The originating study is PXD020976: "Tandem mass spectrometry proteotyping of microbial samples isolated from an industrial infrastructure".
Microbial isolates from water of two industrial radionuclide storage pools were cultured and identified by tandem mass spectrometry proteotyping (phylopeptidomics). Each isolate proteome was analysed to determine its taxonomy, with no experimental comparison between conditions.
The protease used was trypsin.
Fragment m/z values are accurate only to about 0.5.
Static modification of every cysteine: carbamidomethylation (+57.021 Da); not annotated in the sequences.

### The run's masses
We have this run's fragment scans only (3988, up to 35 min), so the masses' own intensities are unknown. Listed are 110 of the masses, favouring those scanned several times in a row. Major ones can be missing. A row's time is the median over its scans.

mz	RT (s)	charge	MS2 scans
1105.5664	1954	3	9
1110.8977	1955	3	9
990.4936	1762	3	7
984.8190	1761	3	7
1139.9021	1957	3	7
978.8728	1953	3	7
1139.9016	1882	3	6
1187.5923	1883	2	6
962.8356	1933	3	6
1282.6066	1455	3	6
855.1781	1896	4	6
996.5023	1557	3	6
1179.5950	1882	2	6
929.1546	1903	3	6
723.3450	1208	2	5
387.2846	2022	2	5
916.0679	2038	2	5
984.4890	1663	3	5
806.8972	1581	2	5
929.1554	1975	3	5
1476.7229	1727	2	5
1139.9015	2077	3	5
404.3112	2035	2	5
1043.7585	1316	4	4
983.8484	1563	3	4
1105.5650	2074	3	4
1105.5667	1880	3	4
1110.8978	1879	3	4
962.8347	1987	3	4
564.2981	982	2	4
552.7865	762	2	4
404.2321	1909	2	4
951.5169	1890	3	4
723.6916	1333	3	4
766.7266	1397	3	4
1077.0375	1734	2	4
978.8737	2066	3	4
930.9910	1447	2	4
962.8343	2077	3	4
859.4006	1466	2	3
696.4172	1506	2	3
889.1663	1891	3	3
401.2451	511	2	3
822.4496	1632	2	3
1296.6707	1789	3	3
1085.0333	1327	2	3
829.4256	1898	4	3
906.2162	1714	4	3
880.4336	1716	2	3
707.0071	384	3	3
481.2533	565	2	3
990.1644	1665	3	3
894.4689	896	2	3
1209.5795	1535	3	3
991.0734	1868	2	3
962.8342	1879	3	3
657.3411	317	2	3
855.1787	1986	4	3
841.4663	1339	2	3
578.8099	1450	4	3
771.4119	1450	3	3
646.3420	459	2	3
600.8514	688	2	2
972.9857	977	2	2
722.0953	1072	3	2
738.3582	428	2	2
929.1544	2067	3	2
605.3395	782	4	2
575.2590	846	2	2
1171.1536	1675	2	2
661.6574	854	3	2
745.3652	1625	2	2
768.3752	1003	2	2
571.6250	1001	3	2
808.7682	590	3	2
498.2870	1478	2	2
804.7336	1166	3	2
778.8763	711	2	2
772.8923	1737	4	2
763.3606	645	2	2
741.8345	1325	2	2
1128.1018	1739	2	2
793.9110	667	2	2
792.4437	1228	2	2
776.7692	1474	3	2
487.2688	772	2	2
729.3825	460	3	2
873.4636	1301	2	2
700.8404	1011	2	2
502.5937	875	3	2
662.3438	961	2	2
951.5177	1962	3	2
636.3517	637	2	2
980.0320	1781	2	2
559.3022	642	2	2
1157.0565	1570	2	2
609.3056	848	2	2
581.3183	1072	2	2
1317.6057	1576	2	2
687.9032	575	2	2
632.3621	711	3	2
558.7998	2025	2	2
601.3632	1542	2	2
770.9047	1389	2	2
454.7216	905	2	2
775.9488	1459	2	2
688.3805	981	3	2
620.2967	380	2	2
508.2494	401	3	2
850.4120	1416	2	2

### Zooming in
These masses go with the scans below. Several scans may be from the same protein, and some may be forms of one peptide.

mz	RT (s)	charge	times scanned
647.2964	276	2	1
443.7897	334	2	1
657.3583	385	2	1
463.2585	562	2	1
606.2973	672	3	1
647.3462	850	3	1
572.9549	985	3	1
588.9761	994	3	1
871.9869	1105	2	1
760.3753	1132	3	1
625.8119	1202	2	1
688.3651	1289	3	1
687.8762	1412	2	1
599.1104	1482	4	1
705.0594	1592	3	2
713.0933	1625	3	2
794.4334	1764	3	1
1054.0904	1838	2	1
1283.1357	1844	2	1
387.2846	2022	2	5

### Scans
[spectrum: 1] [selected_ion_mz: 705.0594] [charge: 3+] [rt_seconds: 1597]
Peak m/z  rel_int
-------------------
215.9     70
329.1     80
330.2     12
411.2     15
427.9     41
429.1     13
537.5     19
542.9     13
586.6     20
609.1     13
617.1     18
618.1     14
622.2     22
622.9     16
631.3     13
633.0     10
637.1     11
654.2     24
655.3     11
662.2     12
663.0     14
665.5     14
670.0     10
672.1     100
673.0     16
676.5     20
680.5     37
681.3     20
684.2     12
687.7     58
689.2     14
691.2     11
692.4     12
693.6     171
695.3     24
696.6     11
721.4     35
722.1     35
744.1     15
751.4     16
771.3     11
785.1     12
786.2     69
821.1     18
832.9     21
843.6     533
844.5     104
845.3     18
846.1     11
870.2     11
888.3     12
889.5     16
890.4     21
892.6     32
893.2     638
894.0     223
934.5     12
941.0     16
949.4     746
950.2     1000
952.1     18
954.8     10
Leading candidate: SQLVDEVVAVVNTDVITRR
Assignment confidence: secure
Annotation: 215.9 b2, 329.1 b3, 427.9 b4, 586.6 y10++, 622.2 y11++, 654.2 b6-H2O, 655.3 b6-H2O M+1, 672.1 b6, 673.0 b6 M+1, 721.4 y13++, 786.2 y14++, 843.6 y15++, 893.2 y16++, 949.4 y17++

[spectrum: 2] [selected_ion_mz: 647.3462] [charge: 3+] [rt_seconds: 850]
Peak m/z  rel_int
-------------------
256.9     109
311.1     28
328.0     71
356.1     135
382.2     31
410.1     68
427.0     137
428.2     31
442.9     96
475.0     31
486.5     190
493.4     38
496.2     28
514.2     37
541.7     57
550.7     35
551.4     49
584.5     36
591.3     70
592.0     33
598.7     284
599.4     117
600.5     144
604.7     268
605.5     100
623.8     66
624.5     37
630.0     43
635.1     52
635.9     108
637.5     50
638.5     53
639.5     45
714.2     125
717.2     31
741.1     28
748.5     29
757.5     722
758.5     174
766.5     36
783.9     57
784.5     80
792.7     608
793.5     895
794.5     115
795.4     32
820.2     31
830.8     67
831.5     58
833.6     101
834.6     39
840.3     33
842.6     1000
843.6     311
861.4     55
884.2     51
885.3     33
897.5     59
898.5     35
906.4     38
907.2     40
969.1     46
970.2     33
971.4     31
Leading candidate: AGQVASQVVESPAGYHVIK
Assignment confidence: secure
Annotation: 256.9 b3, 356.1 b4, 427.0 b5, 442.9 y8++, 486.5 y9++, 514.2 b6, 550.7 y10++, 600.5 y11++, 604.7 y17+++, 741.1 b8, 757.5 y14++, 792.7 y15++, 840.3 b9, 842.6 y16++, 884.2 y8, 885.3 y8 M+1, 906.4 y17++

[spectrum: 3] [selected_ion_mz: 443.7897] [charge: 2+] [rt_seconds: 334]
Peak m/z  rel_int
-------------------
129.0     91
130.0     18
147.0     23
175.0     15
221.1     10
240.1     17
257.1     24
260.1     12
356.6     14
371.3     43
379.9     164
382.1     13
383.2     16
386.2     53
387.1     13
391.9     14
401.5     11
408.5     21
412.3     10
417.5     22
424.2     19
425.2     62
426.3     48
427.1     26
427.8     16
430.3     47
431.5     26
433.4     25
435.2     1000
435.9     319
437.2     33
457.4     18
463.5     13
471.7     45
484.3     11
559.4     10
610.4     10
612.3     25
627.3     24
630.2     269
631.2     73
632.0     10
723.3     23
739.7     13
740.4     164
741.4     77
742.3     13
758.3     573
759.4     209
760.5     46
Leading candidate: KKAEGLLK
Assignment confidence: secure
Annotation: 129.0 y1-H2O, 147.0 y1, 257.1 b2, 379.9 y7++, 430.3 y4, 612.3 y6-H2O, 627.3 b6, 630.2 y6, 631.2 y6 M+1, 723.3 b7-NH3, 740.4 b7, 758.3 y7, 759.4 y7 M+1

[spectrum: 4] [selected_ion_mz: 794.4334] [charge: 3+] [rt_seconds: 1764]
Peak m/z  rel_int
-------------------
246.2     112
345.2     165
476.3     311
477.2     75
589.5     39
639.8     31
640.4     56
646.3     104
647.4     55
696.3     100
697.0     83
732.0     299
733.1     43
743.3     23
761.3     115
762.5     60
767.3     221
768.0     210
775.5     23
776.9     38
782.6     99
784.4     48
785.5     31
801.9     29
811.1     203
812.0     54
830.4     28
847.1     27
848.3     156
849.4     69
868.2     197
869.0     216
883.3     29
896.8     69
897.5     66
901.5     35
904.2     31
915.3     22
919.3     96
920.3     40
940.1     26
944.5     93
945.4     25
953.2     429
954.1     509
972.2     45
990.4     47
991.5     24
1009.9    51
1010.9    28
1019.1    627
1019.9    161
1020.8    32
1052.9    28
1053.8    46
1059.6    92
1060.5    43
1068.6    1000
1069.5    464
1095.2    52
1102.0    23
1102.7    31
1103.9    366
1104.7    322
Leading candidate: AEAIRPGVLEEILAASDGIMVAR
Assignment confidence: probable
Annotation: 246.2 y2, 345.2 y3, 476.3 y4, 477.2 y4 M+1, 589.5 y5, 646.3 y6, 647.4 y6 M+1, 696.3 b13++, 732.0 b14++, 743.3 y7-H2O, 761.3 y7, 762.5 y7 M+1, 767.3 b15++, 811.1 b16++, 830.4 y8-H2O, 848.3 y8, 849.4 y8 M+1, 868.2 b17++, 901.5 y9-H2O, 919.3 y9, 920.3 y9 M+1, 944.5 b19-H2O++, 953.2 b19++, 990.4 y10, 991.5 y10 M+1, 1019.1 b20++, 1059.6 b21-H2O++, 1068.6 b21++, 1103.9 b22++

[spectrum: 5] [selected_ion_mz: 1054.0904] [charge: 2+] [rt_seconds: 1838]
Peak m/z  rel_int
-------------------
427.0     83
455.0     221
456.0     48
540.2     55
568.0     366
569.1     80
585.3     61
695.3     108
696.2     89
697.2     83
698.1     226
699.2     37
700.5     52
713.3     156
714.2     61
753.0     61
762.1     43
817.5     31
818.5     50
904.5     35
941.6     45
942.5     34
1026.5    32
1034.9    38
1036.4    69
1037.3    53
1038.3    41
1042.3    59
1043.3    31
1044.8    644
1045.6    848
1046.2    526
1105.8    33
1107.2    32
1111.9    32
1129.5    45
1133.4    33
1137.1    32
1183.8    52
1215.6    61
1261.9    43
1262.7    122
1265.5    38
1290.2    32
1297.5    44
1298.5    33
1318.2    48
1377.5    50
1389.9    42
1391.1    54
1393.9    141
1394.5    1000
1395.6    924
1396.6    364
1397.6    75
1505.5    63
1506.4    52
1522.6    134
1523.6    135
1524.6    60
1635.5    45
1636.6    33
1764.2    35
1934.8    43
Leading candidate: QPFVIQPPASENVWLLLR
Assignment confidence: probable
Annotation: 455.0 b4-NH3, 456.0 b4-NH3 M+1, 568.0 b5-NH3, 569.1 b5-NH3 M+1, 585.3 b5, 695.3 b6-H2O, 698.1 y12++, 700.5 y5, 713.3 b6, 714.2 b6 M+1, 762.1 y13++, 818.5 y14++, 941.6 y16++, 1042.3 y8, 1043.3 y8 M+1, 1044.8 precursor-H2O++, 1129.5 y9, 1297.5 y11, 1298.5 y11 M+1, 1377.5 y12-NH3, 1394.5 y12, 1395.6 y12 M+1, 1522.6 y13, 1523.6 y13 M+1

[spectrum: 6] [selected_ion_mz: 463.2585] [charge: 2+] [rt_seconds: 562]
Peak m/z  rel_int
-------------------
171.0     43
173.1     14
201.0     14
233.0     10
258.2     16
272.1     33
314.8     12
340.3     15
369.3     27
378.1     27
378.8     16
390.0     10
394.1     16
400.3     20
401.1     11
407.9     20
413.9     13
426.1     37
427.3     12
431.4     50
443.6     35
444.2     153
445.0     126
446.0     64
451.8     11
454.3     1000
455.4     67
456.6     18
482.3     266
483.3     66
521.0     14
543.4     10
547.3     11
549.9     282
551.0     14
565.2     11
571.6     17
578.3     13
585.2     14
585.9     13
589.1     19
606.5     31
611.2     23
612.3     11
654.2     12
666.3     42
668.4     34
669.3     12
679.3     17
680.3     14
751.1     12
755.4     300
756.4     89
Leading candidate: VASGEPLPR
Assignment confidence: secure
Annotation: 171.0 b2, 272.1 y2, 369.3 y7-H2O++, 378.1 y7++, 426.1 b5-H2O, 427.3 b5-H2O M+1, 444.2 b5, 454.3 precursor-H2O++, 482.3 y4, 483.3 y4 M+1, 611.2 y5, 612.3 y5 M+1, 668.4 y6, 669.3 y6 M+1, 755.4 y7, 756.4 y7 M+1

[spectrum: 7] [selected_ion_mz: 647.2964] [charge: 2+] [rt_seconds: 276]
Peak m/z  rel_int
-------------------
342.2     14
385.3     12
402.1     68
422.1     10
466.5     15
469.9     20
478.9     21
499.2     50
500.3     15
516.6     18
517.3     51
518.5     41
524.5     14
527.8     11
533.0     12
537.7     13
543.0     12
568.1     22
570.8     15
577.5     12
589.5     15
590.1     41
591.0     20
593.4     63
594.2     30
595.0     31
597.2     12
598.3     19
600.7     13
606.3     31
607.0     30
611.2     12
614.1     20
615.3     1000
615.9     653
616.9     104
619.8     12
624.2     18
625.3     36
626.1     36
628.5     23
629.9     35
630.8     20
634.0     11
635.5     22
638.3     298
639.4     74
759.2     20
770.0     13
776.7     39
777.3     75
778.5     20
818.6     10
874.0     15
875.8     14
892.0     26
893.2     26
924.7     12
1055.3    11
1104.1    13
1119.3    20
Leading candidate: TGPTM(ox)SADDARR
Assignment confidence: favoured
Annotation: 402.1 y3, 499.2 y4-H2O, 517.3 y4, 568.1 y10++, 615.3 y5-NH3, 638.3 precursor-H2O++, 777.3 b8, 778.5 b8 M+1, 1119.3 b11

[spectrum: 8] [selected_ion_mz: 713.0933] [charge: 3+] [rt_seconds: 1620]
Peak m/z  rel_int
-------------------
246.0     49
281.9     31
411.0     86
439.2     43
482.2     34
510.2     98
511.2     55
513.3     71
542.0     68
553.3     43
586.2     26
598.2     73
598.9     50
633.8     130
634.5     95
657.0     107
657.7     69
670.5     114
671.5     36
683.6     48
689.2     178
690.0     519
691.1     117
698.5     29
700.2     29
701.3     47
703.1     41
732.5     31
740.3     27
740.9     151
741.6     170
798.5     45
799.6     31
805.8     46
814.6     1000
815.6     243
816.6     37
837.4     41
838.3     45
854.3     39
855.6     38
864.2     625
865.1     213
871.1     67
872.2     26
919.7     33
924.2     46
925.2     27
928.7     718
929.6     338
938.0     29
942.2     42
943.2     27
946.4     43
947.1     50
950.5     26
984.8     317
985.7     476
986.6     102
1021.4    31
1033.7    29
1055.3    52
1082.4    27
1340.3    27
Leading candidate: APIEVFTLAIGNIKPVVEVK
Assignment confidence: secure
Annotation: 246.0 y2, 281.9 b3, 411.0 b4, 510.2 b5, 513.3 y9++, 542.0 y10++, 598.2 y11++, 633.8 y12++, 657.0 y18+++ or b6, 670.5 b13++ or y6, 740.3 b7-H2O, 740.9 y14++, 798.5 y7, 814.6 y15++, 864.2 y16++, 928.7 y17++, 946.4 b18++, 984.8 y18++, 1033.7 y19++

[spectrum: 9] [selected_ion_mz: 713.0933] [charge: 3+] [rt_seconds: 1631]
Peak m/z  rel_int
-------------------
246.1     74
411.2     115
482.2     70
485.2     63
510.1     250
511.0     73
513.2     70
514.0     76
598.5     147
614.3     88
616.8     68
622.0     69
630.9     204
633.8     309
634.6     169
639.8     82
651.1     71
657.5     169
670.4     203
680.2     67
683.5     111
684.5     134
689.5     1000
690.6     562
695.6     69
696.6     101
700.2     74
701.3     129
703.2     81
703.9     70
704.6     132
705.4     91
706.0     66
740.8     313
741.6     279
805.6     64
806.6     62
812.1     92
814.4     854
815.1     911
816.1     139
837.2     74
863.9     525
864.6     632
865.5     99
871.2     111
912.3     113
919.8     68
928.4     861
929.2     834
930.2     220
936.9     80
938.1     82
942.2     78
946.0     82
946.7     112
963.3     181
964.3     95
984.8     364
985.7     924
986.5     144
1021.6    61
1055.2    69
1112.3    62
Same precursor as scan 8 and at about the same time. The peaks in common include that scan's y2, y11++, y12++, y14++, y15++, y16++, y17++ and y18++.
Leading candidate: APIEVFTLAIGNIKPVVEVK
Assignment confidence: secure
Annotation: 246.1 y2, 411.2 b4, 510.1 b5, 511.0 b5 M+1, 598.5 y11++, 614.3 b12++, 633.8 y12++, 657.5 b6, 670.4 y6, 689.5 y19+++, 740.8 y14++, 805.6 y15-H2O++, 814.4 y15++, 863.9 y16++, 928.4 y17++, 946.7 b18++, 984.8 y18++

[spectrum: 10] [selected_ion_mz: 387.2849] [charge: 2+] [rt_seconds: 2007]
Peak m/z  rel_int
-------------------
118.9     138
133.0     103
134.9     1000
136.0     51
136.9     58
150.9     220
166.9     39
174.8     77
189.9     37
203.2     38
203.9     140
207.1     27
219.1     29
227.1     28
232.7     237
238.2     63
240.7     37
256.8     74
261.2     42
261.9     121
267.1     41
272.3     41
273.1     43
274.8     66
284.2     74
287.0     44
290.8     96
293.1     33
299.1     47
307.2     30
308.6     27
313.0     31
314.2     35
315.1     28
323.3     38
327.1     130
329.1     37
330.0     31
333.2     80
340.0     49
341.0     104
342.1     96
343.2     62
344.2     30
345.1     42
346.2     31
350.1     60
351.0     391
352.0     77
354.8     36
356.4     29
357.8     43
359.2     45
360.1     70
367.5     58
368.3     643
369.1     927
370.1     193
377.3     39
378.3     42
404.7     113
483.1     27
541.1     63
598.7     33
Leading candidate: not identified

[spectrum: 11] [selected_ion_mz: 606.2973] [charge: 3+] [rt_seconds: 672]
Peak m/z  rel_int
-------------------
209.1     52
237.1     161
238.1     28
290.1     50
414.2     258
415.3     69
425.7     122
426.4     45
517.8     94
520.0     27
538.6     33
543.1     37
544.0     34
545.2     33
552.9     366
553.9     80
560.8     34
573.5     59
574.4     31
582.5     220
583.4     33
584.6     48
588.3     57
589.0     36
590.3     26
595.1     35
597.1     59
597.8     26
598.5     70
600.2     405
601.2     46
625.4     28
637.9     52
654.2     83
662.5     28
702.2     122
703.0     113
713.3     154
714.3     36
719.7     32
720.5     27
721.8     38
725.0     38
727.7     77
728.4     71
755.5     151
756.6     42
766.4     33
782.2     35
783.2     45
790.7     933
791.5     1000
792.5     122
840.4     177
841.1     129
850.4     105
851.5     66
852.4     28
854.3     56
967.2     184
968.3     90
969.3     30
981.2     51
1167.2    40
Leading candidate: HVAACDEAIHIGEPAAR
Assignment confidence: secure
Annotation: 209.1 a2, 237.1 b2, 290.1 b3-H2O, 414.2 y4, 415.3 y4 M+1, 425.7 y8++, 517.8 y10++, 552.9 b10++, 582.5 y11++, 600.2 y6, 601.2 y6 M+1, 637.9 b12++, 654.2 b6, 702.2 b13++, 713.3 y7, 714.3 y7 M+1, 719.7 y13++, 755.5 y14++, 783.2 b7, 790.7 y15++, 840.4 y16++, 850.4 y8, 851.5 y8 M+1, 854.3 b8

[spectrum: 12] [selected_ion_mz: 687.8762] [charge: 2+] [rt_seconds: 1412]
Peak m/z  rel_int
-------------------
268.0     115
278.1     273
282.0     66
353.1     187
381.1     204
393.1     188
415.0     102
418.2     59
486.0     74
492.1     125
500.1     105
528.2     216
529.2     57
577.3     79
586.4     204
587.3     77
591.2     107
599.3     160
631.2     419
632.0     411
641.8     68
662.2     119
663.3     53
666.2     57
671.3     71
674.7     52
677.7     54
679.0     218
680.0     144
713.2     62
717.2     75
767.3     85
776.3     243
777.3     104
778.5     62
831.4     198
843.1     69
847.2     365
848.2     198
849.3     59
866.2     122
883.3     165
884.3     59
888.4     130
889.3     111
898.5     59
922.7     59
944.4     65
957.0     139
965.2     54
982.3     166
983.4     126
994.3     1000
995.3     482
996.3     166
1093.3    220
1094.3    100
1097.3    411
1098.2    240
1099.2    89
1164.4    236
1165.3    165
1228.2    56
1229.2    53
Leading candidate: LPAVFANAVVDMK
Assignment confidence: secure
Annotation: 278.1 y2, 282.0 b3, 353.1 a4, 381.1 b4, 393.1 y3, 492.1 y4, 500.1 a5, 528.2 b5, 529.2 b5 M+1, 591.2 y5, 599.3 b6, 631.2 y12++, 662.2 y6, 663.3 y6 M+1, 679.0 precursor-H2O++, 713.2 b7, 767.3 b8-NH3, 776.3 y7, 777.3 y7 M+1, 847.2 y8, 848.2 y8 M+1, 866.2 b9-NH3, 883.3 b9, 884.3 b9 M+1, 965.2 b10-NH3, 982.3 b10, 983.4 b10 M+1, 994.3 y9, 995.3 y9 M+1, 1093.3 y10, 1094.3 y10 M+1, 1097.3 b11, 1098.2 b11 M+1, 1164.4 y11, 1165.3 y11 M+1

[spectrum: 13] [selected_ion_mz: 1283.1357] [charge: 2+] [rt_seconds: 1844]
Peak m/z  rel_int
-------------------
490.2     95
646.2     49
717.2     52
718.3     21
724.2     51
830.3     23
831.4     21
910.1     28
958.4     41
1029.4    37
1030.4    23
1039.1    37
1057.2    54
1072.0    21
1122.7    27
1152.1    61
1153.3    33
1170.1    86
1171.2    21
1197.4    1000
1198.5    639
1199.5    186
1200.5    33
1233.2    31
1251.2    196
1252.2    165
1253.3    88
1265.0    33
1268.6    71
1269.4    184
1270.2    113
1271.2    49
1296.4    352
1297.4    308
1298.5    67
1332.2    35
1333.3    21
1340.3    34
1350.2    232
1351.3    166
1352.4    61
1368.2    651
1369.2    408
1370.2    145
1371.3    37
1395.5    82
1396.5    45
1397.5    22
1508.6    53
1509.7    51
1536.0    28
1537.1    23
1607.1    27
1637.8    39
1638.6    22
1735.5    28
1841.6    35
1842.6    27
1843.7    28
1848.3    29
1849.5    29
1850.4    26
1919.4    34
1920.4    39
Leading candidate: TGYTGEDGFELVVPAAQIAGVWER
Assignment confidence: secure
Annotation: 490.2 y3, 646.2 y5, 717.2 y6, 718.3 y6 M+1, 724.2 b7, 830.3 y7, 910.1 b9-H2O, 958.4 y8, 1029.4 y9, 1030.4 y9 M+1, 1039.1 b10-H2O, 1057.2 b10, 1072.0 y20++, 1170.1 b11, 1171.2 b11 M+1, 1197.4 y11, 1198.5 y11 M+1, 1251.2 b12-H2O, 1252.2 b12-H2O M+1, 1269.4 b12, 1270.2 b12 M+1, 1296.4 y12, 1297.4 y12 M+1, 1350.2 b13-H2O, 1351.3 b13-H2O M+1, 1368.2 b13, 1369.2 b13 M+1, 1395.5 y13, 1396.5 y13 M+1, 1637.8 y15, 1638.6 y15 M+1, 1735.5 b17

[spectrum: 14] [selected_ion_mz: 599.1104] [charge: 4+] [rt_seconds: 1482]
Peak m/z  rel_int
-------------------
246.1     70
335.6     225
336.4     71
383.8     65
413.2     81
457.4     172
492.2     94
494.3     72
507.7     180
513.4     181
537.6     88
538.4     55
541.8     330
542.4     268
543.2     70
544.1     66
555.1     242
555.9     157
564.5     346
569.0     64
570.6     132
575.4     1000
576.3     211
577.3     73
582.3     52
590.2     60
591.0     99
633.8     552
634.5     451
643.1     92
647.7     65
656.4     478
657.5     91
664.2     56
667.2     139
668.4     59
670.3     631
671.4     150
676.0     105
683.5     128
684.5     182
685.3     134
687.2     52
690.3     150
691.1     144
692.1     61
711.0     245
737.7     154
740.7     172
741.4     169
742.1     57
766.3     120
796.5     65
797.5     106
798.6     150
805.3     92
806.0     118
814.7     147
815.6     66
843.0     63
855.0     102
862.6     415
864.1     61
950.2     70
Against scan 8, the neutral mass is about 256.15 Da heavier. Recurring here: scan 8's y2, y9++, y10++, y12++, y15++ and y16++. Shifted by that mass: that scan's b4 to 667.2 (b7 here), b5 to 766.3 (b8 here).
Leading candidate: AGKAPIEVFTLAIGNIKPVVEVK
Assignment confidence: secure
Annotation: 246.1 y2, 383.8 b8++, 457.4 b9++, 507.7 b10++, 513.4 y9++, 541.8 y10++, 564.5 b11++, 575.4 b17+++, 591.0 b12-H2O++, 633.8 y12++, 656.4 b13++, 667.2 b7, 668.4 b7 M+1, 670.3 y6, 671.4 y6 M+1, 676.0 b14-H2O++, 685.3 b14++, 690.3 y13++, 742.1 b15++, 766.3 b8, 798.6 y7 or b16++, 814.7 y15++, 862.6 b17++, 864.1 y16++

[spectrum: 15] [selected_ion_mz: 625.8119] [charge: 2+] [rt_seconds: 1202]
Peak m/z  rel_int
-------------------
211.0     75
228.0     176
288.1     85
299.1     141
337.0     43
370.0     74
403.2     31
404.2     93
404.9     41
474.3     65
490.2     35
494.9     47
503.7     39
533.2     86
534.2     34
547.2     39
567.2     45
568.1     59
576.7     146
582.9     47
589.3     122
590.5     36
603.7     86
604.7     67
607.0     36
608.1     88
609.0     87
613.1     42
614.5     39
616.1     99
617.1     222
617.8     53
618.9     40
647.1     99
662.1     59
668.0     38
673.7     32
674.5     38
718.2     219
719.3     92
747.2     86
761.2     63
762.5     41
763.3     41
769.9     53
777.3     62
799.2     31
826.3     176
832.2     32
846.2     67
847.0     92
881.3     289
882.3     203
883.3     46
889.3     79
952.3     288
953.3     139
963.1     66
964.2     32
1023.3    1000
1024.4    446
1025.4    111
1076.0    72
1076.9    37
Leading candidate: VQAAYEDWLR
Assignment confidence: secure
Annotation: 211.0 b2-NH3, 228.0 b2, 288.1 y2, 299.1 b3, 370.0 b4, 474.3 y3, 533.2 b5, 534.2 b5 M+1, 576.7 y9++, 589.3 y4, 590.5 y4 M+1, 662.1 b6, 718.2 y5, 719.3 y5 M+1, 777.3 b7, 881.3 y6, 882.3 y6 M+1, 952.3 y7, 953.3 y7 M+1, 1023.3 y8, 1024.4 y8 M+1

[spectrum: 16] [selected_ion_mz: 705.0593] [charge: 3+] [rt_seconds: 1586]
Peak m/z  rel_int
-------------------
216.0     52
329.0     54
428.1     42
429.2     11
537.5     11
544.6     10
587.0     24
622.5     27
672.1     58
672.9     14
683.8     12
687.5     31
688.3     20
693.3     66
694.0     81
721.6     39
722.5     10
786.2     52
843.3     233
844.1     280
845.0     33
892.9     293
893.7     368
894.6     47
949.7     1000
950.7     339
The same precursor as scan 1 and at about the same time. Shared peaks include scan 1's b4, b6, y10++, y11++, y13++, y14++, y16++ and y17++.
Leading candidate: SQLVDEVVAVVNTDVITRR
Assignment confidence: probable
Annotation: 216.0 b2, 329.0 b3, 428.1 b4, 429.2 b4 M+1, 587.0 y10++, 622.5 y11++, 672.1 b6, 721.6 y13++, 786.2 y14++, 843.3 y15++ or y7-NH3, 892.9 y16++, 949.7 y17++

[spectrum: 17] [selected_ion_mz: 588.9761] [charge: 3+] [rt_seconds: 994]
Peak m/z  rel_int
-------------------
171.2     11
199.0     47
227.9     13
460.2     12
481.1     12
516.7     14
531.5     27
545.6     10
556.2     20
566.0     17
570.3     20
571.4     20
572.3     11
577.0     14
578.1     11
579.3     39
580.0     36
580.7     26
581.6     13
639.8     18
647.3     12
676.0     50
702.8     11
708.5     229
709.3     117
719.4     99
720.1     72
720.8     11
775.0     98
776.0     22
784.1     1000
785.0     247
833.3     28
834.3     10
Leading candidate: VVESGDAFEASLASVKR
Assignment confidence: probable
Annotation: 199.0 b2, 676.0 y13++, 719.4 y14++, 775.0 y15-H2O++, 784.1 y15++, 833.3 y16++

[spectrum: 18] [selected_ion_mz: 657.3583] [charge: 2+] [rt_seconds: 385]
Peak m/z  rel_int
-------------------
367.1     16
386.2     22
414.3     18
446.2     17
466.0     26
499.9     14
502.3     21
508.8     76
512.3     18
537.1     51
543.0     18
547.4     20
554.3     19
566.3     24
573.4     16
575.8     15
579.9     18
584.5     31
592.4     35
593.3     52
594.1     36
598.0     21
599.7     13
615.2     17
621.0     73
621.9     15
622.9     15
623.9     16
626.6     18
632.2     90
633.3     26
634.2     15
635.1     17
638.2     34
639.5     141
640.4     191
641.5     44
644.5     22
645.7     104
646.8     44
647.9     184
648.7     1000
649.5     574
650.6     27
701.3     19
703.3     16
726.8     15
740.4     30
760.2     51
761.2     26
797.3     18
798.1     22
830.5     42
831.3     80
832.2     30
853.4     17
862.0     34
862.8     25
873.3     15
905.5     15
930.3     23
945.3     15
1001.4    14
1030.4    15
Leading candidate: QLAAVAGAPHNHK
Assignment confidence: secure
Annotation: 632.2 y5, 633.3 y5 M+1, 648.7 precursor-H2O++, 760.2 y7, 761.2 y7 M+1, 831.3 y8, 832.2 y8 M+1, 930.3 y9

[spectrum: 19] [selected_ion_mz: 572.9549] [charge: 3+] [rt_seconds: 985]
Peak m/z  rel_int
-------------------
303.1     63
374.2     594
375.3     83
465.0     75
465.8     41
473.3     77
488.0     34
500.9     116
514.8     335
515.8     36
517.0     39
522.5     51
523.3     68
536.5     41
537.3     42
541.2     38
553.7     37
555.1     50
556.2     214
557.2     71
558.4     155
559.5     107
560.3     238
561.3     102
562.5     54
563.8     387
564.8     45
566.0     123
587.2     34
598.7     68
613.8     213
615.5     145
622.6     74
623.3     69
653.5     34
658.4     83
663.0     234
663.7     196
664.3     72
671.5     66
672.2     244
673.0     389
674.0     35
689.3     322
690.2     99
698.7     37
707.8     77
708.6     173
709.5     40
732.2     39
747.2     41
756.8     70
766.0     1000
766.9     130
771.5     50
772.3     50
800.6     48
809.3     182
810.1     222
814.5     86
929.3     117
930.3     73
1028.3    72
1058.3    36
Leading candidate: VSDADVDRAVESVAQR
Assignment confidence: secure
Annotation: 303.1 y2, 374.2 y3, 375.3 y3 M+1, 473.3 y4, 488.0 b5, 514.8 b10++, 560.3 y5, 561.3 y5 M+1, 566.0 y10++, 587.2 b6, 613.8 b12-H2O++, 615.5 y11++, 672.2 b13++ or y6-NH3, 673.0 y12++, 689.3 y6, 690.2 y6 M+1, 707.8 b14++, 708.6 y13++, 766.0 y14++, 809.3 y15++, 929.3 b9, 930.3 b9 M+1

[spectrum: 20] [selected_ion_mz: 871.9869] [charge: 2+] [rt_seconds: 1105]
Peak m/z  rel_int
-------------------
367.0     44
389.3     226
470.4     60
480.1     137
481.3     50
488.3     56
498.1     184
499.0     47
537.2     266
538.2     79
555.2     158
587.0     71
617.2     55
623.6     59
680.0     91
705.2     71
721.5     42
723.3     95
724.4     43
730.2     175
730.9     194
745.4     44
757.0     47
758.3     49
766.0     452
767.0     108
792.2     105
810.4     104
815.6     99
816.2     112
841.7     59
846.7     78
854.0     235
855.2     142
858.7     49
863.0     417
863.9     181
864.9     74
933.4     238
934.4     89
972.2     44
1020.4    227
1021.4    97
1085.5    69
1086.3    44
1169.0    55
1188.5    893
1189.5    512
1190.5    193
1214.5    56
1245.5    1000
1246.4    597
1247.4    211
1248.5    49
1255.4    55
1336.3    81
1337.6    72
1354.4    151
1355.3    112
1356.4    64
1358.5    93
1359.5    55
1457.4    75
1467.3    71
Leading candidate: IVATLGPASSTQEVLTR
Assignment confidence: secure
Annotation: 367.0 b4-H2O, 389.3 y3, 480.1 b5-H2O, 481.3 b5-H2O M+1, 488.3 y4, 498.1 b5, 499.0 b5 M+1, 537.2 b6-H2O, 555.2 b6, 617.2 y5, 680.0 y13++, 723.3 b8, 724.4 b8 M+1, 730.2 y14++, 745.4 y6, 766.0 y15++, 810.4 b9, 815.6 y16++, 863.0 precursor-H2O++, 933.4 y8, 934.4 y8 M+1, 1020.4 y9, 1021.4 y9 M+1, 1188.5 y11, 1189.5 y11 M+1, 1245.5 y12, 1246.4 y12 M+1, 1255.4 b13, 1337.6 b14-NH3, 1358.5 y13, 1359.5 y13 M+1

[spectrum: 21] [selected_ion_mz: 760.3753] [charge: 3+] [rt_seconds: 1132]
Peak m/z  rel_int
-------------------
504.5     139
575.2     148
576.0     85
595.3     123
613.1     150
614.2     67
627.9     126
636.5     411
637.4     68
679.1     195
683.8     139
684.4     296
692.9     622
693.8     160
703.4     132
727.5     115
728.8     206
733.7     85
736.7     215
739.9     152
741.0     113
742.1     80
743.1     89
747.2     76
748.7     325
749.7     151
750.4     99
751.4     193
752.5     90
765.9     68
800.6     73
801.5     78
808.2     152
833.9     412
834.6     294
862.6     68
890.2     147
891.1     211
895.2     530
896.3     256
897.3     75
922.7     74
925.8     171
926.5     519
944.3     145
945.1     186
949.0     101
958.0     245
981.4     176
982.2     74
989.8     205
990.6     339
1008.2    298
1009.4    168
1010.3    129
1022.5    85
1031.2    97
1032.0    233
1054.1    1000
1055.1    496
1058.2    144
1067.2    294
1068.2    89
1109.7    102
Leading candidate: ATGAQAIHPGYGFLSENEAFAK
Assignment confidence: secure
Annotation: 613.1 b7, 614.2 b7 M+1, 636.5 b13++, 679.1 y6, 692.9 b14++, 736.7 y21+++ or b15++, 800.6 b16++, 808.2 y7, 833.9 y15++, 890.2 y16++, 895.2 y8, 896.3 y8 M+1, 922.7 b18++, 926.5 y17++, 958.0 b19++, 989.8 y18++, 1008.2 y9, 1009.4 y9 M+1, 1031.2 b20++, 1054.1 y20++, 1067.2 b11 or b21++

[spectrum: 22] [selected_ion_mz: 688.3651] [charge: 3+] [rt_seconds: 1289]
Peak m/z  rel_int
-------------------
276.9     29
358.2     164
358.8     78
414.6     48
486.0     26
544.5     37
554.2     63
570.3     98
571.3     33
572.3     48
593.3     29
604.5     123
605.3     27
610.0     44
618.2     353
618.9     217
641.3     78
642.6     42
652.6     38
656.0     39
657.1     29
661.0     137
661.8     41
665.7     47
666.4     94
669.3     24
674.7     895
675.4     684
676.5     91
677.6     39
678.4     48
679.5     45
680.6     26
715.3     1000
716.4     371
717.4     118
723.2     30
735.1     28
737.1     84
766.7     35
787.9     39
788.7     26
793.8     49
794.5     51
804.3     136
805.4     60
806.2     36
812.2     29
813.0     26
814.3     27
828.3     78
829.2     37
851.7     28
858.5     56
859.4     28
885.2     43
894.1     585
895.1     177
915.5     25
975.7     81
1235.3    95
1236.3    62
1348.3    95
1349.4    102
Leading candidate: IYAENPERDFLPSIGTLK
Assignment confidence: secure
Annotation: 276.9 b2, 358.2 y7++, 414.6 y8++, 618.2 y6, 674.7 b11++, 715.3 y7, 716.4 y7 M+1, 723.2 b12++, 737.1 y13++, 766.7 b13++, 793.8 y14++, 828.3 y8, 829.2 y8 M+1, 858.5 y15++, 894.1 y16++, 975.7 y17++ or y9, 1235.3 b10, 1236.3 b10 M+1, 1348.3 b11

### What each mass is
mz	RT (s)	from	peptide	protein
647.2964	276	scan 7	TGPTM(ox)SADDARR (uncertain)	surA, if the peptide is right
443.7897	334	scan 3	KKAEGLLK	surA
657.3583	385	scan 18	QLAAVAGAPHNHK	pykA
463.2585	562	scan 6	VASGEPLPR	ATP-grasp domain-containing protein (A0A7X2HKQ0)
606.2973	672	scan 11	HVAACDEAIHIGEPAAR	ATP-grasp domain-containing protein (A0A7X2HKQ0)
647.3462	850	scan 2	AGQVASQVVESPAGYHVIK	surA
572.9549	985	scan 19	VSDADVDRAVESVAQR	surA
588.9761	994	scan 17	VVESGDAFEASLASVKR	ATP-grasp domain-containing protein (A0A7X2HKQ0)
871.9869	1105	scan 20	IVATLGPASSTQEVLTR	pykA
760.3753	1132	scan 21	ATGAQAIHPGYGFLSENEAFAK	ATP-grasp domain-containing protein (A0A7X2HKQ0)
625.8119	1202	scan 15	VQAAYEDWLR	surA
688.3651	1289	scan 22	IYAENPERDFLPSIGTLK	ATP-grasp domain-containing protein (A0A7X2HKQ0)
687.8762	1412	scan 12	LPAVFANAVVDMK	surA
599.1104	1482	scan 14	AGKAPIEVFTLAIGNIKPVVEVK	rpsG
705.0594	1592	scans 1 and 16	SQLVDEVVAVVNTDVITRR	surA
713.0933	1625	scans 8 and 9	APIEVFTLAIGNIKPVVEVK	rpsG
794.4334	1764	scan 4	AEAIRPGVLEEILAASDGIMVAR	pykA
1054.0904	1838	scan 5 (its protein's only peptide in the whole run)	QPFVIQPPASENVWLLLR	Lipoprotein transmembrane (A0A2N4TNK8) (rests on one peptide)
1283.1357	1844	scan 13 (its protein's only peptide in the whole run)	TGYTGEDGFELVVPAAQIAGVWER	gcvT (rests on one peptide)
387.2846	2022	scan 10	unknown	-

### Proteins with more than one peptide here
- Scans 1, 2, 3, 12, 15, 16 and 19: 6 peptides of Chaperone SurA (surA, B2UFM7, Ralstonia pickettii). These scans cover residues 88-106, 157-172, 265-272, 307-338 and 475-484 of its 500 residues. Scan 7 may belong here too.
- Scans 4, 18 and 20: 3 peptides of Pyruvate kinase (pykA, A0ABM9ILS7, Ralstonia pickettii). These scans cover residues 7-23, 204-216 and 226-248 of its 479 residues.
- Scans 6, 11, 17, 21 and 22: 5 peptides of ATP-grasp domain-containing protein (GJQ57_06355, A0A7X2HKQ0, Ralstonia pickettii). These scans cover residues 41-57, 72-93, 170-186, 315-323 and 339-356 of its 674 residues.
- Scans 8, 9 and 14: 2 peptides of Small ribosomal subunit protein uS7 (rpsG, B2UEM3, Ralstonia pickettii). These scans cover residues 54-76 of its 156 residues.